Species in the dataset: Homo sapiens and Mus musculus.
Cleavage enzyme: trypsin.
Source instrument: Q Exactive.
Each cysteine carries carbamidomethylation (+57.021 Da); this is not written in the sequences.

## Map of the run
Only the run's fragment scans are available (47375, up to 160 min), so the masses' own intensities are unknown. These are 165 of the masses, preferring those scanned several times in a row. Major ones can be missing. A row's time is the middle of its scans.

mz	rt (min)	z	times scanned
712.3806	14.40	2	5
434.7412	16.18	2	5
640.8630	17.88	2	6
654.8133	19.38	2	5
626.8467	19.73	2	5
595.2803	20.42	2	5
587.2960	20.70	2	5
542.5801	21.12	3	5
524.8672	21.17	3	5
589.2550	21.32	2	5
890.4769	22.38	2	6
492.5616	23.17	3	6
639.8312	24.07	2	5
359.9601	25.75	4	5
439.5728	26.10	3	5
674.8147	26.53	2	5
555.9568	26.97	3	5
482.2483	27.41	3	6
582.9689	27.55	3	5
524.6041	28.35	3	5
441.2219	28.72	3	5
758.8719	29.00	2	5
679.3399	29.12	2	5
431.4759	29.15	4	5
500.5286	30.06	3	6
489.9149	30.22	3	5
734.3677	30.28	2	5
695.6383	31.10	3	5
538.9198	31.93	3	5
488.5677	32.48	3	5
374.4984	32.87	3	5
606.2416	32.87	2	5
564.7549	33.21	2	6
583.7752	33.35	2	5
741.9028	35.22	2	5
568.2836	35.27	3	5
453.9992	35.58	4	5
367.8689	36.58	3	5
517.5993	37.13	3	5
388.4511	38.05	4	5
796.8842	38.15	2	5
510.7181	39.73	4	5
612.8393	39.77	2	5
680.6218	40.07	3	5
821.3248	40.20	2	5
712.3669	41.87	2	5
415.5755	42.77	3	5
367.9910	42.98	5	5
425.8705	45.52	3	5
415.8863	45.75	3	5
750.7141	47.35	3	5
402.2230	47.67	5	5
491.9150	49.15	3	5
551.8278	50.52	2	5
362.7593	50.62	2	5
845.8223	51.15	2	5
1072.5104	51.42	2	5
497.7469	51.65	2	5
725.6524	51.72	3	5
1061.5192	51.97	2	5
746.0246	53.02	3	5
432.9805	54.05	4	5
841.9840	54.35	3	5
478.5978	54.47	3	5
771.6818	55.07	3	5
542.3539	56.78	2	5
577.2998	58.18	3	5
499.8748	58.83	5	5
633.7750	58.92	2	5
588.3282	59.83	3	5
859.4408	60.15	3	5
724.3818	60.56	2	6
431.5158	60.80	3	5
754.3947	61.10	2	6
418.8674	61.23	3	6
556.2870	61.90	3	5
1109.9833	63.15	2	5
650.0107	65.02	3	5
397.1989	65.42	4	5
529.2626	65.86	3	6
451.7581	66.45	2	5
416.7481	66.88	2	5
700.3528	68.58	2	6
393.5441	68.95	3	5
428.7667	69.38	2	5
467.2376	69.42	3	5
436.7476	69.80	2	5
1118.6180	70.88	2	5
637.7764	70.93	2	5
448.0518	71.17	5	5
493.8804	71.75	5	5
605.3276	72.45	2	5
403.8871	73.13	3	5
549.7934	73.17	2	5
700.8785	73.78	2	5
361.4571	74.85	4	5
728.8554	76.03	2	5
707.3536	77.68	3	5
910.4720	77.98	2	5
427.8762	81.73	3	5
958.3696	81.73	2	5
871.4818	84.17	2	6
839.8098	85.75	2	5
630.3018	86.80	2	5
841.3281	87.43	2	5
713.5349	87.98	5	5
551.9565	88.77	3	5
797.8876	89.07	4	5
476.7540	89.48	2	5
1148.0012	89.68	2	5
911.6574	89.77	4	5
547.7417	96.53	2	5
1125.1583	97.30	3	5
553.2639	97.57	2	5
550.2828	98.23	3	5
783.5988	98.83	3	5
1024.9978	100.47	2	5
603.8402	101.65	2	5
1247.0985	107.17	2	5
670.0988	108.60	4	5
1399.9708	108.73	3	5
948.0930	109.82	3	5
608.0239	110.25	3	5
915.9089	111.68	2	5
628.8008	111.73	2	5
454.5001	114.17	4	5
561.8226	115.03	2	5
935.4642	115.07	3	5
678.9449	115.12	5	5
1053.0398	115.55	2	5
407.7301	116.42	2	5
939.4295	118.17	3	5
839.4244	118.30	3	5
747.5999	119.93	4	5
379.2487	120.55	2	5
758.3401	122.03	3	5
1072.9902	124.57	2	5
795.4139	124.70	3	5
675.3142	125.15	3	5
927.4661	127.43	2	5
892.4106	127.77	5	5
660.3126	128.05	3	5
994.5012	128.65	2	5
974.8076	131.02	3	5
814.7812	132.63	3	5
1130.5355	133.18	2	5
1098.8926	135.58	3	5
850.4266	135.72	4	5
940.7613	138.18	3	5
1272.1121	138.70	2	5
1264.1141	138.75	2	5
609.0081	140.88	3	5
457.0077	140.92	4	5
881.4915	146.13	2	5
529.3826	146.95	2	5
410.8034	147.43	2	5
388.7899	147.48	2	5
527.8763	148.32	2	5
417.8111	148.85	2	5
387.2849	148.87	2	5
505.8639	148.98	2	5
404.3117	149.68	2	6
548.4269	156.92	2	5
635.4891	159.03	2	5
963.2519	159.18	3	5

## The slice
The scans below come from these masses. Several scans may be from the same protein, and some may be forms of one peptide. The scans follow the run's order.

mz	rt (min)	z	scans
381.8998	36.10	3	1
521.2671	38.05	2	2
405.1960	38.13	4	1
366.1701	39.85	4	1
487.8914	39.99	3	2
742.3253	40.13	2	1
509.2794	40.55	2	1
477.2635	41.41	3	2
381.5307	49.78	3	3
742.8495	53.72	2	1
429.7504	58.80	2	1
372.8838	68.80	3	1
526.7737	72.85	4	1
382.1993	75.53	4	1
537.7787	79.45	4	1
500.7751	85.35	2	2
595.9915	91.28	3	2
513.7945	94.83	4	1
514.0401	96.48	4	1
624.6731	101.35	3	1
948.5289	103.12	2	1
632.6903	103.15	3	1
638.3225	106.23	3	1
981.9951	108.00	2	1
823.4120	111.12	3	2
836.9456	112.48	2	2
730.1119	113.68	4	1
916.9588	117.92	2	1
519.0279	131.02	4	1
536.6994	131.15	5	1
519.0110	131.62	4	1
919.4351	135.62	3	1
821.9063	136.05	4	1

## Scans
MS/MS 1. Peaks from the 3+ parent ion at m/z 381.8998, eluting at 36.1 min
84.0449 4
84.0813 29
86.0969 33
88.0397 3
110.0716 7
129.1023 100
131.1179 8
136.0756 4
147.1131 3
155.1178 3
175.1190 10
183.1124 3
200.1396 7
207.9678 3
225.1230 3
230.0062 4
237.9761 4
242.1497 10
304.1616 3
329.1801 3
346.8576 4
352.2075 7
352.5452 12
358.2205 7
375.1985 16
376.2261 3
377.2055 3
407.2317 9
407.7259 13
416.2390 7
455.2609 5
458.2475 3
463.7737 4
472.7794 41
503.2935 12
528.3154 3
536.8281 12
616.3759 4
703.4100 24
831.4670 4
Peptide call: AKLQSLKAER
Posterior probability: 0.99
Source protein: Sperm-associated antigen 5 (SPAG5, Q96R06, Homo sapiens)
Fragment ions:
immonium E-H2O: 84.04
immonium K-NH3: 84.08
immonium L/I: 86.10
y1: 175.12
b2-NH3: 183.11
b2: 200.14
internal LQ: 242.15
y2: 304.16
internal LQS: 329.18
y6^2+: 352.21
y9^3+: 358.22
y3: 375.20
prec-NH3^3+: 376.23
y7-H2O^2+: 407.23
y7-NH3^2+: 407.73
y7^2+: 416.24
y8-H2O^2+: 463.77
y8^2+: 472.78
y4: 503.29
b5: 528.32
y9^2+: 536.83
y5: 616.38
y6: 703.41
y7: 831.47

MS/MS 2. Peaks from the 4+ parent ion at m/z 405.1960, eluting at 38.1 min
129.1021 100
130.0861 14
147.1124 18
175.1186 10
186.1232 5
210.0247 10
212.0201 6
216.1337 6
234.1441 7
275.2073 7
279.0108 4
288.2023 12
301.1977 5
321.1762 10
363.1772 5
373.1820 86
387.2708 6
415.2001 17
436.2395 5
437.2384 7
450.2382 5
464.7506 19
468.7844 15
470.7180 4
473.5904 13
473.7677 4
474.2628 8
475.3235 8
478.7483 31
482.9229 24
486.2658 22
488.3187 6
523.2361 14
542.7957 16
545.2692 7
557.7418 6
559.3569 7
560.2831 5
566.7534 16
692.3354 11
Peptide call: RTDLSSEHFSHSSK
Posterior probability: 0.99
Source protein: Sperm-associated antigen 5 (SPAG5, Q96R06, Homo sapiens)
Fragment ions:
y1-H2O: 129.10
y1-NH3: 130.09
y1: 147.11
y2-H2O: 216.13
y2: 234.14
y3: 321.18
b3: 373.18
y7^2+: 415.20
y8-H2O^2+: 470.72
b4: 486.27
y9^2+: 523.24
y5: 545.27
y10^2+: 566.75
y6: 692.34

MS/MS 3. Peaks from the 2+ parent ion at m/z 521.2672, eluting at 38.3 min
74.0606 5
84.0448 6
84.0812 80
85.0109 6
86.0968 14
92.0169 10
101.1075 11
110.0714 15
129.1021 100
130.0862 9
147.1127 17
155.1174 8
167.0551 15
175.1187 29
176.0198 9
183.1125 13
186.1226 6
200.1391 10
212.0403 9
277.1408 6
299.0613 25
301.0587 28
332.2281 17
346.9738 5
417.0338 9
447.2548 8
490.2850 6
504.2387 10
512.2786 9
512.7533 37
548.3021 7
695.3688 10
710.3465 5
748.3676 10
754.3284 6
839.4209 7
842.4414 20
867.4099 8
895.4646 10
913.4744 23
Peptide call: HREEMALR
Posterior probability: 0.98
Source protein: Sperm-associated antigen 5 (SPAG5, Q96R06, Homo sapiens)
Fragment ions:
immonium E-H2O: 84.04
immonium L/I: 86.10
immonium H: 110.07
y1: 175.12
b2-NH3: 277.14
y4: 490.29
prec-NH3^2+: 512.75
y6: 748.37
b6: 754.33
a7: 839.42
b7: 867.41

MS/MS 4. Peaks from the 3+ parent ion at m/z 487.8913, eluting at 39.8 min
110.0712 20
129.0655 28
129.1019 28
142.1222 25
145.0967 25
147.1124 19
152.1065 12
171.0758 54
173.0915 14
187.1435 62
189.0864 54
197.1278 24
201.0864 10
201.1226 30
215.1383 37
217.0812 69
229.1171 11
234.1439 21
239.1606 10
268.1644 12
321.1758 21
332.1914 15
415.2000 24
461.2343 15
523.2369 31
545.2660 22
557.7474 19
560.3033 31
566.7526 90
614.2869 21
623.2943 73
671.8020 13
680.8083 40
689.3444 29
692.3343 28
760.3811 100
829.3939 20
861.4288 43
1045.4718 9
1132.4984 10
Compared with scan 2, the neutral mass is about 156.10 Da lighter. Shared peaks include scan 2's y1, y2, y3, y5, y6, y7^2+, y9^2+ and y10^2+. Moved by the same mass: scan 2's b3 to 217.08 (b2 here).
Peptide call: TDLSSEHFSHSSK
Posterior probability: 0.99
Source protein: Sperm-associated antigen 5 (SPAG5, Q96R06, Homo sapiens)
Fragment ions:
immonium H: 110.07
y1-H2O: 129.10
y1: 147.11
a2: 189.09
internal LS: 201.12
b2: 217.08
internal DL: 229.12
y2: 234.14
y3: 321.18
y7^2+: 415.20
y9^2+: 523.24
y5: 545.27
y10-H2O^2+: 557.75
y10^2+: 566.75
y11-H2O^2+: 614.29
y11^2+: 623.29
y12-H2O^2+: 671.80
y12^2+: 680.81
y6: 692.33
y7: 829.39
y9: 1045.47
y10: 1132.50
Probably co-isolated: LTAEVENAK [z=2] - b2 215.14, y3 332.19, y4 461.23, y5 560.30, y6 689.34, y7 760.38, y8 861.43

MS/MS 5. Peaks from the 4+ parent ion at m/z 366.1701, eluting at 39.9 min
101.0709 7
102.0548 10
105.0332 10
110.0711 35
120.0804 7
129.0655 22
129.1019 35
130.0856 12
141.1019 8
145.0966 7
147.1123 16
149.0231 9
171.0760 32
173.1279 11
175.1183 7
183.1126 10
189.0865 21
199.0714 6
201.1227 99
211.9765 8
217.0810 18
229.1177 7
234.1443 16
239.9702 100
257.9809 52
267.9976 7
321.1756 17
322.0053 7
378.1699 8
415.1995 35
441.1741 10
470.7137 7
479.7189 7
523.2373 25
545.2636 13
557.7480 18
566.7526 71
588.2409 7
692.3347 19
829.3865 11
Same neutral mass as scan 4, at another charge and at about the same time. Recurring here: that scan's y2, y3, y5, y6, y7, y7^2+, y9^2+ and y10^2+.
Peptide call: TDLSSEHFSHSSK
Posterior probability: 0.99
Source protein: Sperm-associated antigen 5 (SPAG5, Q96R06, Homo sapiens)
Fragment ions:
immonium E: 102.05
immonium H: 110.07
immonium F: 120.08
y1-H2O: 129.10
y1-NH3: 130.09
y1: 147.11
internal LS-CO: 173.13
internal LS-H2O: 183.11
a2: 189.09
b2-H2O: 199.07
internal LS: 201.12
b2: 217.08
internal DL: 229.12
y2: 234.14
y3: 321.18
y10^3+: 378.17
y7^2+: 415.20
internal SSEH: 441.17
y8-H2O^2+: 470.71
y8^2+: 479.72
y9^2+: 523.24
y5: 545.26
y10-H2O^2+: 557.75
y10^2+: 566.75
y6: 692.33
y7: 829.39

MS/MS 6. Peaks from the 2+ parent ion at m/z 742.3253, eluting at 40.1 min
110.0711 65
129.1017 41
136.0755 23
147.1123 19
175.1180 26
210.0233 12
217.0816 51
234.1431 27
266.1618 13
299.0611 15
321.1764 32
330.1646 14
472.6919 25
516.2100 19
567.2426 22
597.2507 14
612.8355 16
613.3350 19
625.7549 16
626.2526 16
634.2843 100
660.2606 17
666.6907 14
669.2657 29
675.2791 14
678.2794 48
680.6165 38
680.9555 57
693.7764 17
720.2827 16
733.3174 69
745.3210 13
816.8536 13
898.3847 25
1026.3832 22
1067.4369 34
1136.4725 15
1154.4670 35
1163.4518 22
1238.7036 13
Compared with scan 4, this peptide measures about 21.98 Da heavier. Recurring here: scan 4's b2, y1, y2 and y3. Shifted by that mass, divided by the ion's charge: scan 4's y9 to 1067.44, y10 to 1154.47, y11^2+ to 634.28.
Peptide call: TDLSSEHFSHSSK, carrying a sodium ion in place of a proton (+21.982 Da) at an undetermined site
Posterior probability: 0.90
Source protein: Sperm-associated antigen 5 (SPAG5, Q96R06, Homo sapiens)
Fragment ions:
immonium H: 110.07
y1-H2O: 129.10
y1: 147.11
b2: 217.08
y2: 234.14
y3: 321.18
b3: 330.16
b11^2+: 625.75
b11^2+ iso1: 626.25
y11^2+: 634.28
b12-H2O^2+: 660.26
b12^2+: 669.27
prec-H2O^2+: 733.32
y9: 1067.44
y10-H2O: 1136.47
y10: 1154.47
b10: 1163.45

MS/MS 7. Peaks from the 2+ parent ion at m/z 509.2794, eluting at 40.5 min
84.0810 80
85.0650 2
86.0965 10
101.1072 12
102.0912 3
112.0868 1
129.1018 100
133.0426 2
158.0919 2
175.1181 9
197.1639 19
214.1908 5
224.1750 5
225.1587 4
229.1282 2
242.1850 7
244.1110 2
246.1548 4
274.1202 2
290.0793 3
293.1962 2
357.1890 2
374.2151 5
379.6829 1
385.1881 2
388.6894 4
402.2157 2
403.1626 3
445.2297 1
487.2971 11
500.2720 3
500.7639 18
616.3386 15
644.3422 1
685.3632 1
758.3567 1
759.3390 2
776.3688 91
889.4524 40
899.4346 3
Peptide call: KICELQAR
Posterior probability: 0.99
Source protein: Sperm-associated antigen 5 (SPAG5, Q96R06, Homo sapiens)
Fragment ions:
immonium K-NH3: 84.08
immonium L/I: 86.10
a1: 101.11
immonium R-NH3: 112.09
immonium C(cam): 133.04
y1-NH3: 158.09
y1: 175.12
a2: 214.19
b2-H2O: 224.18
b2-NH3: 225.16
y2-NH3: 229.13
b2: 242.19
y2: 246.15
internal IC: 274.12
internal CE: 290.08
y3-NH3: 357.19
y3: 374.22
y6-H2O^2+: 379.68
b3-NH3: 385.19
y6^2+: 388.69
b3: 402.22
internal ICE: 403.16
y7^2+: 445.23
y4: 487.30
prec-H2O^2+: 500.27
prec-NH3^2+: 500.76
y5: 616.34
b5: 644.34
y6-H2O: 758.36
y6-NH3: 759.34
y6: 776.37
y7: 889.45

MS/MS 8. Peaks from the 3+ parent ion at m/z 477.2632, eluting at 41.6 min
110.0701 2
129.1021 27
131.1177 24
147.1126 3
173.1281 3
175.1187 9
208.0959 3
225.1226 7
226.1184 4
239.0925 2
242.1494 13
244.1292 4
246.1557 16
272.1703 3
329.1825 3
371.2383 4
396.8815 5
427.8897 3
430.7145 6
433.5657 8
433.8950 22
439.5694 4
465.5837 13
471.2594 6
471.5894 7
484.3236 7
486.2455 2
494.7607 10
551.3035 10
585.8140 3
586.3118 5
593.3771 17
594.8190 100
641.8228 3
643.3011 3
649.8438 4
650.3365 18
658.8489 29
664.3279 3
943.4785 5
Peptide call: LQSLKAEREEAR
Posterior probability: 0.99
Source protein: Sperm-associated antigen 5 (SPAG5, Q96R06, Homo sapiens)
Fragment ions:
y1: 175.12
b2-NH3: 225.12
b2: 242.15
y2: 246.16
b3: 329.18
y10^3+: 396.88
y7^2+: 430.71
y11^3+: 439.57
prec-H2O^3+: 471.26
prec-NH3^3+: 471.59
y8-NH3^2+: 486.25
y8^2+: 494.76
y9^2+: 551.30
y10-H2O^2+: 585.81
y10-NH3^2+: 586.31
y10^2+: 594.82
y11-H2O^2+: 649.84
y11-NH3^2+: 650.34
y11^2+: 658.85

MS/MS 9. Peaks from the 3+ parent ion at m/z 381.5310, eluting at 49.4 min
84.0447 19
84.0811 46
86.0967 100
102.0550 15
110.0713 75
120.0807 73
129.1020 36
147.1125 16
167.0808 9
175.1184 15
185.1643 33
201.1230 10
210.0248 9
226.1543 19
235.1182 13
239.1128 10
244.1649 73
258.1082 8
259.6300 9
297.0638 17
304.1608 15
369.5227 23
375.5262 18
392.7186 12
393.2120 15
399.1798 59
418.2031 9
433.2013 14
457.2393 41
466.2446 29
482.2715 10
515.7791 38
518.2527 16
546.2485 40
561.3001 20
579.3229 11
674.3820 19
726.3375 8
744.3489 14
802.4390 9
Peptide call: EMRFPTHPK
Posterior probability: 0.99
Source protein: Sperm-associated antigen 5 (SPAG5, Q96R06, Homo sapiens)
Fragment ions:
immonium E-H2O: 84.04
immonium K-NH3: 84.08
a1: 102.06
immonium H: 110.07
immonium F: 120.08
y1-H2O: 129.10
y1: 147.11
y2-H2O: 226.15
y2: 244.16
prec-H2O^3+: 375.53
b3-H2O: 399.18
y4: 482.27
b4-H2O: 546.25
y5: 579.32
b6-H2O: 744.35
Probably co-isolated: LVEQLKEER [z=3] - y1 175.12, y2 304.16, y3 433.20, y4 561.30, y5 674.38, y6 802.44

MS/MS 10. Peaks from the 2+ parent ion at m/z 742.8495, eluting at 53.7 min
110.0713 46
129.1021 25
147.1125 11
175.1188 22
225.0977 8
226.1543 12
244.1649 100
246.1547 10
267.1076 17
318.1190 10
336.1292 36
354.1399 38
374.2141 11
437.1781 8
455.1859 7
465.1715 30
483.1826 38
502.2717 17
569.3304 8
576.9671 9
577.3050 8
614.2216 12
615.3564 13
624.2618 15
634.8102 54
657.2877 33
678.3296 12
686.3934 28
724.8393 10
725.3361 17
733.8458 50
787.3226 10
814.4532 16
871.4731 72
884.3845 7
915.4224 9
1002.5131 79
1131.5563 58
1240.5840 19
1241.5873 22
Peptide call: ESHEMGQALQQAR
Posterior probability: 0.99
Source protein: Sperm-associated antigen 5 (SPAG5, Q96R06, Homo sapiens)
Fragment ions:
immonium H: 110.07
y1: 175.12
internal SH: 225.10
y2: 246.15
internal HE: 267.11
b6^2+: 336.13
b3: 354.14
y3: 374.21
a4: 455.19
b4-H2O: 465.17
b4: 483.18
y4: 502.27
b5: 614.22
y5: 615.36
y11^2+: 634.81
y12^2+: 678.33
y6: 686.39
prec-H2O^2+: 733.85
y7: 814.45
y8: 871.47
y9: 1002.51
y10: 1131.56
Probably co-isolated: LEDHEYKPLDPK [z=2] - y1 147.11, y2 244.16, y5 569.33, b5 624.26, b6 787.32, b7 915.42, b10 1240.58

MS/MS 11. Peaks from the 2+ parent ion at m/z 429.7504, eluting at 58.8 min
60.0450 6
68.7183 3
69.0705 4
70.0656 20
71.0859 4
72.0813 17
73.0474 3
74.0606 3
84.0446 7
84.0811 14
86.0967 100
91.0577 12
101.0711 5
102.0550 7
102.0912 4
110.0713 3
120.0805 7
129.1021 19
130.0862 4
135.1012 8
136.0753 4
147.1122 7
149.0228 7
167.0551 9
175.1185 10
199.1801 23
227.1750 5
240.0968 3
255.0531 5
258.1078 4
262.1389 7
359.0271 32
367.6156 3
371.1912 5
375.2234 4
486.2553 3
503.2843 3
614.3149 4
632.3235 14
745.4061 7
Peptide call: ILEQIDK
Posterior probability: 0.99
Source protein: Sperm-associated antigen 5 (SPAG5, Q96R06, Homo sapiens) (or a close relative)
Fragment ions:
immonium E-H2O: 84.04
immonium K-NH3: 84.08
immonium L/I: 86.10
immonium Q: 101.07
immonium E: 102.06
y1-H2O: 129.10
y1-NH3: 130.09
y1: 147.11
a2: 199.18
b2: 227.18
internal EQ-H2O: 240.10
internal EQ: 258.11
y2: 262.14
internal LEQ: 371.19
y3: 375.22
y4-NH3: 486.26
y4: 503.28
y5-H2O: 614.31
y5: 632.32
y6: 745.41

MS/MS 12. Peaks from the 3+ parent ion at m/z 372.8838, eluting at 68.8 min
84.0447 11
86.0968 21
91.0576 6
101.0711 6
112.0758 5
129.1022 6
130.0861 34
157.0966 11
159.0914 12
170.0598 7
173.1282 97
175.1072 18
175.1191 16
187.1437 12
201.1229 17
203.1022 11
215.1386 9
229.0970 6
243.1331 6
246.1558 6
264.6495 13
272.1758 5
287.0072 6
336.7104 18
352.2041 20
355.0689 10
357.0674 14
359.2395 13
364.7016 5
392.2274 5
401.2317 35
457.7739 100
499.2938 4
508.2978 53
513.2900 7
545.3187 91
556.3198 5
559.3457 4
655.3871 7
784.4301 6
Peptide call: TTLEVLRER
Posterior probability: 0.99
Source protein: Sperm-associated antigen 5 (SPAG5, Q96R06, Homo sapiens)
Fragment ions:
immonium E-H2O: 84.04
immonium L/I: 86.10
a2: 175.11
y1: 175.12
internal TL-CO: 187.14
b2: 203.10
internal TL: 215.14
internal LE: 243.13
y5^2+: 336.71
y6-H2O^2+: 392.23
y6^2+: 401.23
y7^2+: 457.77
y8-H2O^2+: 499.29
y8^2+: 508.30
y4-NH3: 556.32
y5-NH3: 655.39
y6-NH3: 784.43

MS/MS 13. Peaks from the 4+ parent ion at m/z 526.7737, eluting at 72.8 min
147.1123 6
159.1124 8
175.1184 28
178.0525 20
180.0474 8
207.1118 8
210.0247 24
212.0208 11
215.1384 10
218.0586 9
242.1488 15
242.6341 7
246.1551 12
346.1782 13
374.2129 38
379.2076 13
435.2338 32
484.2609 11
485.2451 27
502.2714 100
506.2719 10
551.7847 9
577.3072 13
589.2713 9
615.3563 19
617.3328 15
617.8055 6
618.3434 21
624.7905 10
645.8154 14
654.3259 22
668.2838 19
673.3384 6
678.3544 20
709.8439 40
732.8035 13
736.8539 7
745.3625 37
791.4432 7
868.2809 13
Compared with scan 10, the neutral mass is about 619.38 Da heavier. The peaks in common include that scan's y1, y2, y3, y4 and y5. Shifted by that mass, divided by the ion's charge: scan 10's b6^2+ to 645.82 (b11^2+ here).
Peptide call: LQHLKESHEMGQALQQAR
Posterior probability: 0.99
Source protein: Sperm-associated antigen 5 (SPAG5, Q96R06, Homo sapiens)
Fragment ions:
y1: 175.12
b2: 242.15
y2: 246.16
y3: 374.21
b3: 379.21
y4-H2O: 484.26
y4-NH3: 485.25
y4: 502.27
b9^2+: 551.78
y5: 615.36
b11^2+: 645.82
b12^2+: 709.84
b13-NH3^2+: 736.85
b13^2+: 745.36

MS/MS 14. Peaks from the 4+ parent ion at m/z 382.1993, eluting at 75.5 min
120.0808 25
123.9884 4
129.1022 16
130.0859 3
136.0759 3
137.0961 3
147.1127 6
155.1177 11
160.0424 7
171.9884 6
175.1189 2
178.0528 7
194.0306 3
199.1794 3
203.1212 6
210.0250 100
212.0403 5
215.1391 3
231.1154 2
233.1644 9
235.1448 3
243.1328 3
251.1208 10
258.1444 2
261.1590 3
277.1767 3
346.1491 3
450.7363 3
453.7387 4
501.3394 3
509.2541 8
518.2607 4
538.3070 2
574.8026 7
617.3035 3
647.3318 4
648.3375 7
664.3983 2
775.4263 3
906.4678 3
Peptide call: VMFLEMKNEKEK
Posterior probability: 0.99
Source protein: Sperm-associated antigen 5 (SPAG5, Q96R06, Homo sapiens)
Fragment ions:
immonium F: 120.08
y1-H2O: 129.10
y1-NH3: 130.09
y1: 147.11
a2: 203.12
b2: 231.12
y2-H2O: 258.14
y7^2+: 453.74
y8-H2O^2+: 509.25
y8^2+: 518.26
y9^2+: 574.80
b10-NH3^2+: 617.30
y5: 647.33
y10^2+: 648.34
y6: 775.43
y7: 906.47

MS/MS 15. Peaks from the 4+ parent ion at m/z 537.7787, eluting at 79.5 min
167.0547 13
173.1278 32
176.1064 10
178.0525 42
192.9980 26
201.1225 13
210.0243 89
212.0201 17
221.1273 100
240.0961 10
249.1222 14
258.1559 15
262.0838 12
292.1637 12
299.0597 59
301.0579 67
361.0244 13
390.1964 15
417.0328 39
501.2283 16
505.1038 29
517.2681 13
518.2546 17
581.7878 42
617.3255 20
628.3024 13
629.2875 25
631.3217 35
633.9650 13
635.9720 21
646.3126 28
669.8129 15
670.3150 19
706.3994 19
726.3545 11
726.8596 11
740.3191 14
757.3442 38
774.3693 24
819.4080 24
Peptide call: YKNEKELQEVIQQQNEK
Posterior probability: 0.99
Source protein: Sperm-associated antigen 5 (SPAG5, Q96R06, Homo sapiens)
Fragment ions:
b2: 292.16
y3: 390.20
y4-NH3: 501.23
b8^2+: 517.27
y4: 518.25
b9^2+: 581.79
y5-H2O: 628.30
y5-NH3: 629.29
b10^2+: 631.32
y5: 646.31
y6-NH3: 757.34
y6: 774.37

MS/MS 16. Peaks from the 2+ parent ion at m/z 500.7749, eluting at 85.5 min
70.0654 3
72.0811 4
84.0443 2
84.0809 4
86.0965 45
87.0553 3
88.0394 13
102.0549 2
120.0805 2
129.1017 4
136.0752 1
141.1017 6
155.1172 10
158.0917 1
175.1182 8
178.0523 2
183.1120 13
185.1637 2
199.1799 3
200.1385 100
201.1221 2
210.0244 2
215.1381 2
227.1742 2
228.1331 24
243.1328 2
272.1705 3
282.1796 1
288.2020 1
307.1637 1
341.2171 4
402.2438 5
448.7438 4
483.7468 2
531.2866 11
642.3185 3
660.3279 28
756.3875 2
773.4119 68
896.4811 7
Peptide call: NILEENLR
Posterior probability: 0.99
Source protein: Sperm-associated antigen 5 (SPAG5, Q96R06, Homo sapiens) (or a close relative)
Fragment ions:
immonium E-H2O: 84.04
immonium L/I: 86.10
a1: 87.06
immonium E: 102.05
y1-NH3: 158.09
y1: 175.12
internal IL-CO: 199.18
a2: 200.14
internal LE-CO: 215.14
internal IL: 227.17
b2: 228.13
internal LE: 243.13
y2: 288.20
b3: 341.22
y3: 402.24
y4: 531.29
y5-H2O: 642.32
y5: 660.33
y6-NH3: 756.39
y6: 773.41

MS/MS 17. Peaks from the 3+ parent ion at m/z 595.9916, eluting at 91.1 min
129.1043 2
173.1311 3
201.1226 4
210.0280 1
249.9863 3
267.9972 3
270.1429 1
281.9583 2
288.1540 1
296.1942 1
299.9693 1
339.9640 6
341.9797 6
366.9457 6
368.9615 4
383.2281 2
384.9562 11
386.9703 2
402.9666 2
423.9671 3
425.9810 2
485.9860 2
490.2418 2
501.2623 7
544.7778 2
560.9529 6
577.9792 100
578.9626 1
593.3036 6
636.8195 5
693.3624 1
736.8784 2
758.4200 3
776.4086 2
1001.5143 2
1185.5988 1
Peptide call: LSLSLSPSPQTGKPSMR
Posterior probability: 0.99
Source protein: Sperm-associated antigen 5 (SPAG5, Q96R06, Homo sapiens)
Fragment ions:
b2: 201.12
b3-H2O: 296.19
b4-H2O: 383.23
y4: 490.24
y9^2+: 501.26
y10^2+: 544.78
y11^2+: 593.30
y12^2+: 636.82
y13^2+: 693.36
y14^2+: 736.88
y7: 776.41
y9: 1001.51
y11: 1185.60

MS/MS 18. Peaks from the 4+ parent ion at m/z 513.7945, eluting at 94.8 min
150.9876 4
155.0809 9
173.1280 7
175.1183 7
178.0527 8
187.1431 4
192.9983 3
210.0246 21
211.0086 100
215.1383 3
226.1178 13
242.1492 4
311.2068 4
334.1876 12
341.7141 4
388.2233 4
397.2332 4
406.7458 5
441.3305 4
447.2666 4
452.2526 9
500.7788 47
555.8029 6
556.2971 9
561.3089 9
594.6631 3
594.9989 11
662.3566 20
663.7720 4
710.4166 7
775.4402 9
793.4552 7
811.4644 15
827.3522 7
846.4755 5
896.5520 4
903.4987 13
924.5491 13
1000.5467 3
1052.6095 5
Peptide call: TPLRELTLQPGALTNSGKR
Posterior probability: 0.99
Source protein: Sperm-associated antigen 5 (SPAG5, Q96R06, Homo sapiens)
Fragment ions:
internal PG: 155.08
y1: 175.12
internal LT-CO: 187.14
internal LT: 215.14
internal QP: 226.12
internal LQ: 242.15
y10^3+: 334.19
y7^2+: 388.22
b7-H2O^2+: 397.23
y4: 447.27
y9^2+: 452.25
y10^2+: 500.78
y11-H2O^2+: 555.80
y11-NH3^2+: 556.30
y5: 561.31
y6: 662.36
b6: 710.42
y7: 775.44
b7-H2O: 793.46
b7: 811.46
y8: 846.48
a8: 896.55
y9: 903.50
b8: 924.55
y10: 1000.55
b9: 1052.61

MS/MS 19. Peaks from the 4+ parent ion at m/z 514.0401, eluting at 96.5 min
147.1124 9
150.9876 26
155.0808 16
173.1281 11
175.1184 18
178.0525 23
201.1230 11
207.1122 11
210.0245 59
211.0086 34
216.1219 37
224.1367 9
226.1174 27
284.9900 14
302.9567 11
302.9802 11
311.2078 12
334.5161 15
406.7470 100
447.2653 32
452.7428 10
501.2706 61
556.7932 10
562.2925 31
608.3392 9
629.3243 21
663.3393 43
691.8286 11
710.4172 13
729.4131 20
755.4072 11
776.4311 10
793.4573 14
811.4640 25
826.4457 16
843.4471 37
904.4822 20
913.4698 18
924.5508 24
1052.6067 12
Relative to scan 18, the neutral mass is about 0.98 Da heavier. Recurring here: that scan's b6, b7, b8, b9, y1 and y4. Shifted by that mass, divided by the ion's charge: that scan's y5 to 562.29, y6 to 663.34, y7 to 776.43, y9 to 904.48, y9^2+ to 452.74.
Peptide call: TPLRELTLQPGALTN[+0.9840]SGKR
Posterior probability: 0.99
Source protein: Sperm-associated antigen 5 (SPAG5, Q96R06, Homo sapiens)
Fragment ions:
y1: 175.12
y4^2+: 224.14
internal PGA: 226.12
y10^3+: 334.52
y4: 447.27
y9^2+: 452.74
y10^2+: 501.27
y5: 562.29
y6: 663.34
b6: 710.42
y7: 776.43
b7-H2O: 793.46
b7: 811.46
y9: 904.48
b8: 924.55
b9: 1052.61

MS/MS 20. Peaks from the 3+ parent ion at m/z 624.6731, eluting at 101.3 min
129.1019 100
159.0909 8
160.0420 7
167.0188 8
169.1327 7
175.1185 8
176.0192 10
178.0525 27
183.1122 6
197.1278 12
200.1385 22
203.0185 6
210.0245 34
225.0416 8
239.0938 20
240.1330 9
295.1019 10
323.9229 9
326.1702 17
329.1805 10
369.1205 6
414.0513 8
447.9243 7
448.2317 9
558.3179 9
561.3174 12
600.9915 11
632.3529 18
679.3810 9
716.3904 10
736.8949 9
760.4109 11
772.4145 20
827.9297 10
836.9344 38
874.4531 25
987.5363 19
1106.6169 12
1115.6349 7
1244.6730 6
Peptide call: AKEADIEKLNQALCLR
Posterior probability: 0.99
Source protein: Sperm-associated antigen 5 (SPAG5, Q96R06, Homo sapiens)
Fragment ions:
y1: 175.12
b2-NH3: 183.11
b2: 200.14
b3: 329.18
y3: 448.23
y9^2+: 558.32
y4: 561.32
y15^3+: 600.99
y5: 632.35
y11^2+: 679.38
y12^2+: 736.89
y6: 760.41
y13^2+: 772.41
y14-H2O^2+: 827.93
y14^2+: 836.93
y7: 874.45
y8: 987.54
y9: 1115.63
y10: 1244.67

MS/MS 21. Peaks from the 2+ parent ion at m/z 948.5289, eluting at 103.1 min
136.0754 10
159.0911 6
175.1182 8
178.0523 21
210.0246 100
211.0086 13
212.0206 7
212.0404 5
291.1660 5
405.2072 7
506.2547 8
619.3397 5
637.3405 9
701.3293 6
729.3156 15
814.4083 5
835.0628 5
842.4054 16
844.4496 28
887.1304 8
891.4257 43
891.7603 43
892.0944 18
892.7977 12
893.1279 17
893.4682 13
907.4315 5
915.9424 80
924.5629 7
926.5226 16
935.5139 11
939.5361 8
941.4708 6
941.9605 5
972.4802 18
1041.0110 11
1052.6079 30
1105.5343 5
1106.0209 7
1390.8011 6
Compared with scan 18, the neutral mass is about 156.11 Da lighter. Shared peaks include scan 18's b9. Moved by the same mass: that scan's y4 to 291.17 (y3 here), y5 to 405.21 (y4 here), y6 to 506.25 (y5 here), y7 to 619.34 (y6 here), y10 to 844.45 (y9 here).
Peptide call: TPLRELTLQPGALTNSGK
Posterior probability: 0.90
Source protein: Sperm-associated antigen 5 (SPAG5, Q96R06, Homo sapiens)
Fragment ions:
y3: 291.17
y4: 405.21
y5: 506.25
y6: 619.34
y9: 844.45
b9: 1052.61
b13: 1390.80

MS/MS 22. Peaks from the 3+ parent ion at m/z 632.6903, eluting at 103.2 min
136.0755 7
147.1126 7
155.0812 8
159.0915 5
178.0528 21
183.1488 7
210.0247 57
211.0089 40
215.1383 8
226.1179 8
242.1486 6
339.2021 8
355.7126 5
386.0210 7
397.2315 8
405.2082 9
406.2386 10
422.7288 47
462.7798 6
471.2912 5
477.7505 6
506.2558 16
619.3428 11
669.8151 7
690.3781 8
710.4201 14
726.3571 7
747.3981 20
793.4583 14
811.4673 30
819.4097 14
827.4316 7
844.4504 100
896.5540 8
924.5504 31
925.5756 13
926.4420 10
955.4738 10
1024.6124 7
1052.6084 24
The same neutral mass as scan 21, in a different charge state and at about the same time. The peaks in common include scan 21's b9, y4, y5, y6 and y9.
Peptide call: TPLRELTLQPGALTNSGK
Posterior probability: 0.99
Source protein: Sperm-associated antigen 5 (SPAG5, Q96R06, Homo sapiens)
Fragment ions:
y1: 147.11
internal PG: 155.08
internal LT: 215.14
internal QP: 226.12
internal LQ: 242.15
internal LQP: 339.20
b6^2+: 355.71
b7-H2O^2+: 397.23
y4: 405.21
b7^2+: 406.24
y9^2+: 422.73
b8^2+: 462.78
y10-H2O^2+: 477.75
y5: 506.26
y6: 619.34
y7: 690.38
b6: 710.42
y8: 747.40
b7-H2O: 793.46
b7: 811.47
y9-NH3: 827.43
y9: 844.45
a8: 896.55
b8: 924.55
a9: 1024.61
b9: 1052.61

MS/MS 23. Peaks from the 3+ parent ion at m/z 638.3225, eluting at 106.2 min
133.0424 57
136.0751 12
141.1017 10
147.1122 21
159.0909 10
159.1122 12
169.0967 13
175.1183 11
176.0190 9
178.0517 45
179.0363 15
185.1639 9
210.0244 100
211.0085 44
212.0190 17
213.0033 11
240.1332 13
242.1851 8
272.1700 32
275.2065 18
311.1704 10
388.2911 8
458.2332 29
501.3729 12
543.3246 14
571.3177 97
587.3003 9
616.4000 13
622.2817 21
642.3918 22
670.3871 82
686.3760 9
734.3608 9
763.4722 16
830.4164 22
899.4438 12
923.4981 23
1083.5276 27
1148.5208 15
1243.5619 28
Peptide call: RAETLVCCCFDLLKK
Posterior probability: 0.99
Source protein: Sperm-associated antigen 5 (SPAG5, Q96R06, Homo sapiens)
Fragment ions:
immonium C(cam): 133.04
y1: 147.11
internal LK: 242.19
y2: 275.21
y3: 388.29
b4: 458.23
y4: 501.37
a5: 543.32
b5: 571.32
y5: 616.40
y9^2+: 622.28
a6: 642.39
b6: 670.39
y6: 763.47
b7: 830.42
y7: 923.50
y8: 1083.53
y9: 1243.56

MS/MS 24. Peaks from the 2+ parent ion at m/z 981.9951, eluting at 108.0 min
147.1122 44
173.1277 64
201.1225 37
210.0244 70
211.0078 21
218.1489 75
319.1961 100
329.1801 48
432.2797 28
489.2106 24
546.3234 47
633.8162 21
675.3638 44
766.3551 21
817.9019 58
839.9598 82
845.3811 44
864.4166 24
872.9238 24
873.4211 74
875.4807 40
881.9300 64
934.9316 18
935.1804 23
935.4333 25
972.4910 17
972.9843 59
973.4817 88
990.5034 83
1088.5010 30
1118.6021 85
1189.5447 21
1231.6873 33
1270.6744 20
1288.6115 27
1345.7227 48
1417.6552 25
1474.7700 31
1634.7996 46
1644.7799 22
Peptide call: SLQCENLKDTVENLTAK
Posterior probability: 0.99
Source protein: Sperm-associated antigen 5 (SPAG5, Q96R06, Homo sapiens)
Fragment ions:
y1: 147.11
a2: 173.13
b2: 201.12
y2: 218.15
y3: 319.20
b3: 329.18
y4: 432.28
b4: 489.21
y5: 546.32
y6: 675.36
b13^2+: 766.36
y14^2+: 817.90
b7: 845.38
b15-H2O^2+: 864.42
y15-H2O^2+: 872.92
b15^2+: 873.42
y8: 875.48
y15^2+: 881.93
y9-H2O: 972.49
prec-H2O^2+: 972.98
b8: 973.48
y9: 990.50
b9: 1088.50
y10: 1118.60
b10: 1189.54
y11: 1231.69
b11: 1288.61
y12: 1345.72
b12: 1417.66
y13: 1474.77
y14: 1634.80
b14: 1644.78

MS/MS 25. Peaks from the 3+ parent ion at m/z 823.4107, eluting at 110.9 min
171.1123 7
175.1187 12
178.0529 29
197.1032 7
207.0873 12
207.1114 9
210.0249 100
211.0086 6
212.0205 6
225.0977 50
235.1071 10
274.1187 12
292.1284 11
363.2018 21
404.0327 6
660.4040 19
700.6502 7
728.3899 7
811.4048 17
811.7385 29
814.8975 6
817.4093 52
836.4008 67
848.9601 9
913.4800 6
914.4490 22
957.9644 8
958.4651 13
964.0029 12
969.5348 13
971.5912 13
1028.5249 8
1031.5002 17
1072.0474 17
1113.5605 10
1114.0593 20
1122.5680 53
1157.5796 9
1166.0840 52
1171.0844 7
Peptide call: HSTSETEQLLCGRPPDLTALSR
Posterior probability: 0.99
Source protein: Sperm-associated antigen 5 (SPAG5, Q96R06, Homo sapiens)
Fragment ions:
y1: 175.12
a2: 197.10
b2-H2O: 207.09
b2: 225.10
y6: 660.40
y13^2+: 728.39
prec-H2O^3+: 817.41
y15^2+: 848.96
y16^2+: 913.48
y17^2+: 964.00
y9: 969.53
y18^2+: 1028.52
y19^2+: 1072.05
y20-H2O^2+: 1113.56
y20-NH3^2+: 1114.06
y20^2+: 1122.57
y21-NH3^2+: 1157.58
y21^2+: 1166.08

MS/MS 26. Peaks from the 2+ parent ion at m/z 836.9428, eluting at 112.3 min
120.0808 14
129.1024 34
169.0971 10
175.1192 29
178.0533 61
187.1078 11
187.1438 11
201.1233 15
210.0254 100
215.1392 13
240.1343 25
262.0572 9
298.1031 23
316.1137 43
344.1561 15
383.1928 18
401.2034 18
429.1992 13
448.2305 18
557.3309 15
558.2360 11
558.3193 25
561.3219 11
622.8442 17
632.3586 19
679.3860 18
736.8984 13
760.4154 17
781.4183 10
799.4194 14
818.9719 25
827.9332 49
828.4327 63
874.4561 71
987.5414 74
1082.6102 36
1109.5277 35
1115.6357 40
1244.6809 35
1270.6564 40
Compared with scan 20, this peptide measures about 199.13 Da lighter. Recurring here: scan 20's y6, y7, y8, y9, y9^2+, y10, y11^2+ and y12^2+.
Peptide call: EADIEKLNQALCLR
Posterior probability: 0.90
Source protein: Sperm-associated antigen 5 (SPAG5, Q96R06, Homo sapiens)
Fragment ions:
y1: 175.12
b3-H2O: 298.10
b3: 316.11
a4: 401.20
b4: 429.20
y3: 448.23
b5: 558.24
y9^2+: 558.32
y4: 561.32
y10^2+: 622.84
y5: 632.36
y11^2+: 679.39
y12^2+: 736.90
y6: 760.42
b7-H2O: 781.42
b7: 799.42
prec-H2O^2+: 827.93
prec-NH3^2+: 828.43
y7: 874.46
y8: 987.54
y9: 1115.64
y10: 1244.68

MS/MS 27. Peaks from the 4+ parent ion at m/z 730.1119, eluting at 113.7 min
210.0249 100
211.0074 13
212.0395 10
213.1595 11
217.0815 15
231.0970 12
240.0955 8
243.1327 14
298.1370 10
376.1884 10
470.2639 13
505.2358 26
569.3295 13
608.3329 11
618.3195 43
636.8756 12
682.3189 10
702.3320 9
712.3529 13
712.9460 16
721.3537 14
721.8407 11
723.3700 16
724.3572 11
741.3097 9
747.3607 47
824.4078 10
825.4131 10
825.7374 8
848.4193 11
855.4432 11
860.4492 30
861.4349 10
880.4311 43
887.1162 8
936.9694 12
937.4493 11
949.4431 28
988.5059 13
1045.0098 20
Peptide call: VLEQVSAQLEECKGQTEQLELENSR
Posterior probability: 0.90
Source protein: Sperm-associated antigen 5 (SPAG5, Q96R06, Homo sapiens)
Fragment ions:
b2: 213.16
y3: 376.19
b4: 470.26
y4: 505.24
b5: 569.33
y5: 618.32
y12^2+: 702.33
y6: 747.36
y7: 860.45
y8: 988.51

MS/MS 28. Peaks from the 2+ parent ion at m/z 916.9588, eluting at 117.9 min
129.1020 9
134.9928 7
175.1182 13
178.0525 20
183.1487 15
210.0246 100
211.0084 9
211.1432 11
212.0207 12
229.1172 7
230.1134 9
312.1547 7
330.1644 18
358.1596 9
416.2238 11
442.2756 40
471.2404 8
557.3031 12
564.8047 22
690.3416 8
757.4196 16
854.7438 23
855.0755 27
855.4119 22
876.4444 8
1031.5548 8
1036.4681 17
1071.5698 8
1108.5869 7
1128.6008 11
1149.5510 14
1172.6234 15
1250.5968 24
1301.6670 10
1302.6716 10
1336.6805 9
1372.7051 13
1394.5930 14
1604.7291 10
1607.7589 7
Peptide call: LDTMAETNSISLN[+0.9840]GPLR
Posterior probability: 0.99
Source protein: Sperm-associated antigen 5 (SPAG5, Q96R06, Homo sapiens)
Fragment ions:
y1: 175.12
b2: 229.12
b3-H2O: 312.15
b3: 330.16
y4: 442.28
y5: 557.30
y7: 757.42
y10: 1071.57
y11: 1172.62
y12: 1301.67
y12 iso1: 1302.67
y13: 1372.71

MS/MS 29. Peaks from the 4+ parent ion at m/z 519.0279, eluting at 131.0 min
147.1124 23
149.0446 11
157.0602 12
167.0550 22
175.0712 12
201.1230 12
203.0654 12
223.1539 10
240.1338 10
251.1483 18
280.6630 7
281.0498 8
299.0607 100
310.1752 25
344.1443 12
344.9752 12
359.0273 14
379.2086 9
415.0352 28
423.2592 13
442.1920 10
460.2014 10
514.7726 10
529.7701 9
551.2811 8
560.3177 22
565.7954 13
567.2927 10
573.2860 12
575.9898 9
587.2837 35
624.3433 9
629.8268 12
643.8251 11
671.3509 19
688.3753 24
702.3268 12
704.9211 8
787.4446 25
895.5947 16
Peptide call: SDKELEKLDDIVQHIYK
Posterior probability: 0.99
Source protein: Sperm-associated antigen 5 (SPAG5, Q96R06, Homo sapiens)
Fragment ions:
y1: 147.11
a2: 175.07
b2: 203.07
internal HI-CO: 223.15
internal HI: 251.15
y4^2+: 280.66
y2: 310.18
internal LDD: 344.14
internal QHI: 379.21
y3: 423.26
b4-H2O: 442.19
b4: 460.20
prec-NH3^4+: 514.77
b9^2+: 529.77
y4: 560.32
y9^2+: 565.80
b5: 573.29
b10^2+: 587.28
y15^3+: 624.34
b11^2+: 643.83
y5-NH3: 671.35
y5: 688.38
b6: 702.33
y6: 787.44

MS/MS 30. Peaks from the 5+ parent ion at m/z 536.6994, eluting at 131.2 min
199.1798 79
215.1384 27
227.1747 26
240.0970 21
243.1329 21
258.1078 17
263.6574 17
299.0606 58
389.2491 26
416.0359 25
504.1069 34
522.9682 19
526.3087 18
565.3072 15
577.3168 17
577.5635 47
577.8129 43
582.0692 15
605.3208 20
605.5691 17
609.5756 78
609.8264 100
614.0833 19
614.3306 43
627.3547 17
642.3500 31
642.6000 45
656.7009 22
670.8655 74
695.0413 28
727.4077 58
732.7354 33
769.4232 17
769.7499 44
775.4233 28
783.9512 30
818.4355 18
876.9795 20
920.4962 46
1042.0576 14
Peptide call: ILEQIDKSGELISLREEVTHLTR
Posterior probability: 0.99
Source protein: Sperm-associated antigen 5 (SPAG5, Q96R06, Homo sapiens)
Fragment ions:
a2: 199.18
internal LT: 215.14
b2: 227.17
internal EQ-H2O: 240.10
internal LE: 243.13
internal EQ: 258.11
y4^2+: 263.66
y3: 389.25
y13^3+: 522.97
y4: 526.31
b11-NH3^2+: 605.32
y5: 627.35
y17^3+: 656.70
y11^2+: 670.87
y18^3+: 695.04
y12^2+: 727.41
y19^3+: 732.74
y20^3+: 775.42
y13^2+: 783.95
y21^3+: 818.44
y15^2+: 876.98
y16^2+: 920.50
y18^2+: 1042.06

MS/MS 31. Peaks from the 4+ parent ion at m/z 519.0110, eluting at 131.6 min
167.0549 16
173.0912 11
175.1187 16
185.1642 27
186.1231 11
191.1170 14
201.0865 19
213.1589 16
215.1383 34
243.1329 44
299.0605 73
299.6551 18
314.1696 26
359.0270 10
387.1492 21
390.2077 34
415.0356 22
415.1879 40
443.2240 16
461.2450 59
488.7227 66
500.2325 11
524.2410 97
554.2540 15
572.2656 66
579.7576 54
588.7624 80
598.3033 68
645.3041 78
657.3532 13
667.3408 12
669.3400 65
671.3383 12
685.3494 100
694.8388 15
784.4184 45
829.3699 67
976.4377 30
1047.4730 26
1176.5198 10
Peptide call: GKDAAEIVLEAFCAHASQR
Posterior probability: 0.99
Source protein: Sperm-associated antigen 5 (SPAG5, Q96R06, Homo sapiens)
Fragment ions:
internal AE-CO: 173.09
y1: 175.12
internal IV-CO: 185.16
b2: 186.12
internal AE: 201.09
internal IV: 213.16
internal EI-CO: 215.14
internal EI: 243.13
y5^2+: 299.66
internal AEI: 314.17
internal DAAE: 387.15
y3: 390.21
y7^2+: 415.19
b5: 443.22
y4: 461.25
y8^2+: 488.72
y9^2+: 524.24
b6-H2O: 554.25
b6: 572.27
y10-H2O^2+: 579.76
y10^2+: 588.76
y5: 598.30
y11^2+: 645.30
a7: 657.35
b7-H2O: 667.34
y6: 669.34
b7: 685.35
y12^2+: 694.84
b8: 784.42
y7: 829.37
y8: 976.44
y9: 1047.47
y10: 1176.52

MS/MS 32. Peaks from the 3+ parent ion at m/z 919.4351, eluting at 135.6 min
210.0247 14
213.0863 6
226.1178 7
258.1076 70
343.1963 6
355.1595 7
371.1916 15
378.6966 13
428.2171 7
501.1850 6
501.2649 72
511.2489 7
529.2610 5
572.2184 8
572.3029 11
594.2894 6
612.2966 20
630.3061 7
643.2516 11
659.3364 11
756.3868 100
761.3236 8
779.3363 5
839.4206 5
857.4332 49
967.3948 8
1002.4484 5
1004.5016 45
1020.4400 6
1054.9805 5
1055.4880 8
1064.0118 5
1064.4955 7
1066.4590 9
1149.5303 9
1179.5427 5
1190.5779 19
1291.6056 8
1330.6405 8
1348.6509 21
Peptide call: DAAIGTTPFSTCSVGTWFTPSAPQEK
Posterior probability: 0.99
Source protein: Sperm-associated antigen 5 (SPAG5, Q96R06, Homo sapiens)
Fragment ions:
internal PQ: 226.12
b3: 258.11
a4: 343.20
internal PQE: 355.16
b4: 371.19
y7^2+: 378.70
b5: 428.22
y4: 501.26
b6-H2O: 511.25
b6: 529.26
y5: 572.30
b7-H2O: 612.30
b7: 630.31
y6: 659.34
y7: 756.39
y8-H2O: 839.42
y8: 857.43
y9: 1004.50
y19-H2O^2+: 1054.98
y19-NH3^2+: 1055.49
y10: 1190.58
y12-H2O: 1330.64
y12: 1348.65

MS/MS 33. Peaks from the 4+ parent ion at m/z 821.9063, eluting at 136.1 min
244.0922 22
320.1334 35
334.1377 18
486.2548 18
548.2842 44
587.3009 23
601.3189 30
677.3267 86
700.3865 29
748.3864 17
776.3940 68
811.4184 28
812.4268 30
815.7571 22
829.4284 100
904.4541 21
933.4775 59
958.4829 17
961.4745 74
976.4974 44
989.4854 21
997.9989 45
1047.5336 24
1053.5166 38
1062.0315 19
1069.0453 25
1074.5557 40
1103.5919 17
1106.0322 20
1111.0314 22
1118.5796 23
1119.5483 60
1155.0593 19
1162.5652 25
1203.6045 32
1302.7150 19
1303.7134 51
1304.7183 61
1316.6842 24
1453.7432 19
Peptide call: DLKETLEFADQENQVAHLELGQVECQLK
Posterior probability: 0.99
Source protein: Sperm-associated antigen 5 (SPAG5, Q96R06, Homo sapiens)
Fragment ions:
internal DQ: 244.09
internal FAD: 334.14
b4: 486.25
y4: 548.28
b5: 587.30
y5: 677.33
b6: 700.39
y6: 776.39
b7-H2O: 811.42
y14^2+: 812.43
b7: 829.43
y7: 904.45
y16^2+: 933.48
b8-H2O: 958.48
y8: 961.47
b8: 976.50
y17-NH3^2+: 989.49
y17^2+: 998.00
b9: 1047.53
y18-NH3^2+: 1053.52
y18^2+: 1062.03
y9: 1074.56
b19^2+: 1106.03
y19-NH3^2+: 1111.03
y19^2+: 1119.55
y20^2+: 1155.06
b10: 1162.57
y10: 1203.60
y11: 1316.68
y12: 1453.74

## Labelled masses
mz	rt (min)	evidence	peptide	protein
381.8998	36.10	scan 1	AKLQSLKAER	SPAG5
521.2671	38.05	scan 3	HREEMALR	SPAG5
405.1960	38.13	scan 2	RTDLSSEHFSHSSK	SPAG5
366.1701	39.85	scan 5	TDLSSEHFSHSSK	SPAG5
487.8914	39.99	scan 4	TDLSSEHFSHSSK	SPAG5
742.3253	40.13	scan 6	TDLSSEHFSHSSK with a sodium ion in place of a proton (+21.982 Da); the site is not settled	SPAG5
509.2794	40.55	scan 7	KICELQAR	SPAG5
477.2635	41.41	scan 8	LQSLKAEREEAR	SPAG5
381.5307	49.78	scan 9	EMRFPTHPK	SPAG5
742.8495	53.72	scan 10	ESHEMGQALQQAR	SPAG5
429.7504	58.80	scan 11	ILEQIDK	SPAG5 (or a close relative)
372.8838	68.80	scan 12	TTLEVLRER	SPAG5
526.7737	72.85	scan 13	LQHLKESHEMGQALQQAR	SPAG5
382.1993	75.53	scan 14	VMFLEMKNEKEK	SPAG5
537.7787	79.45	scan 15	YKNEKELQEVIQQQNEK	SPAG5
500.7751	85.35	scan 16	NILEENLR	SPAG5 (or a close relative)
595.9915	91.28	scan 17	LSLSLSPSPQTGKPSMR	SPAG5
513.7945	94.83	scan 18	TPLRELTLQPGALTNSGKR	SPAG5
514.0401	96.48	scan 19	TPLRELTLQPGALTN[+0.9840]SGKR	SPAG5
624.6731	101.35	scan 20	AKEADIEKLNQALCLR	SPAG5
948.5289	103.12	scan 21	TPLRELTLQPGALTNSGK	SPAG5
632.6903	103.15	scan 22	TPLRELTLQPGALTNSGK	SPAG5
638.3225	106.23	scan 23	RAETLVCCCFDLLKK	SPAG5
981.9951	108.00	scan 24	SLQCENLKDTVENLTAK	SPAG5
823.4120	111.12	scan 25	HSTSETEQLLCGRPPDLTALSR	SPAG5
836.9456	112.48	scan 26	EADIEKLNQALCLR	SPAG5
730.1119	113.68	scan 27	VLEQVSAQLEECKGQTEQLELENSR	SPAG5
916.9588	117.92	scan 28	LDTMAETNSISLN[+0.9840]GPLR	SPAG5
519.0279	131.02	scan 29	SDKELEKLDDIVQHIYK	SPAG5
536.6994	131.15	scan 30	ILEQIDKSGELISLREEVTHLTR	SPAG5
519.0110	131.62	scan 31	GKDAAEIVLEAFCAHASQR	SPAG5
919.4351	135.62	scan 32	DAAIGTTPFSTCSVGTWFTPSAPQEK	SPAG5
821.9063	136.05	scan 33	DLKETLEFADQENQVAHLELGQVECQLK	SPAG5

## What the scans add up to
- Scans 1, 2, 3, 4, 5, 6, 7, 8, 9, 10, 11, 12, 13, 14, 15, 16, 17, 18, 19, 20, 21, 22, 23, 24, 25, 26, 27, 28, 29, 30, 31, 32 and 33: 29 peptides of Sperm-associated antigen 5 (SPAG5, Q96R06, Homo sapiens). These scans cover residues 7-42, 75-88, 149-165, 279-287, 371-396, 410-431, 484-501, 538-552, 555-595, 693-717, 798-851, 1001-1008, 1022-1077, 1124-1135, 1145-1152 and 1154-1170 of its 1193 residues. 2 of the peptides could also come from a close relative.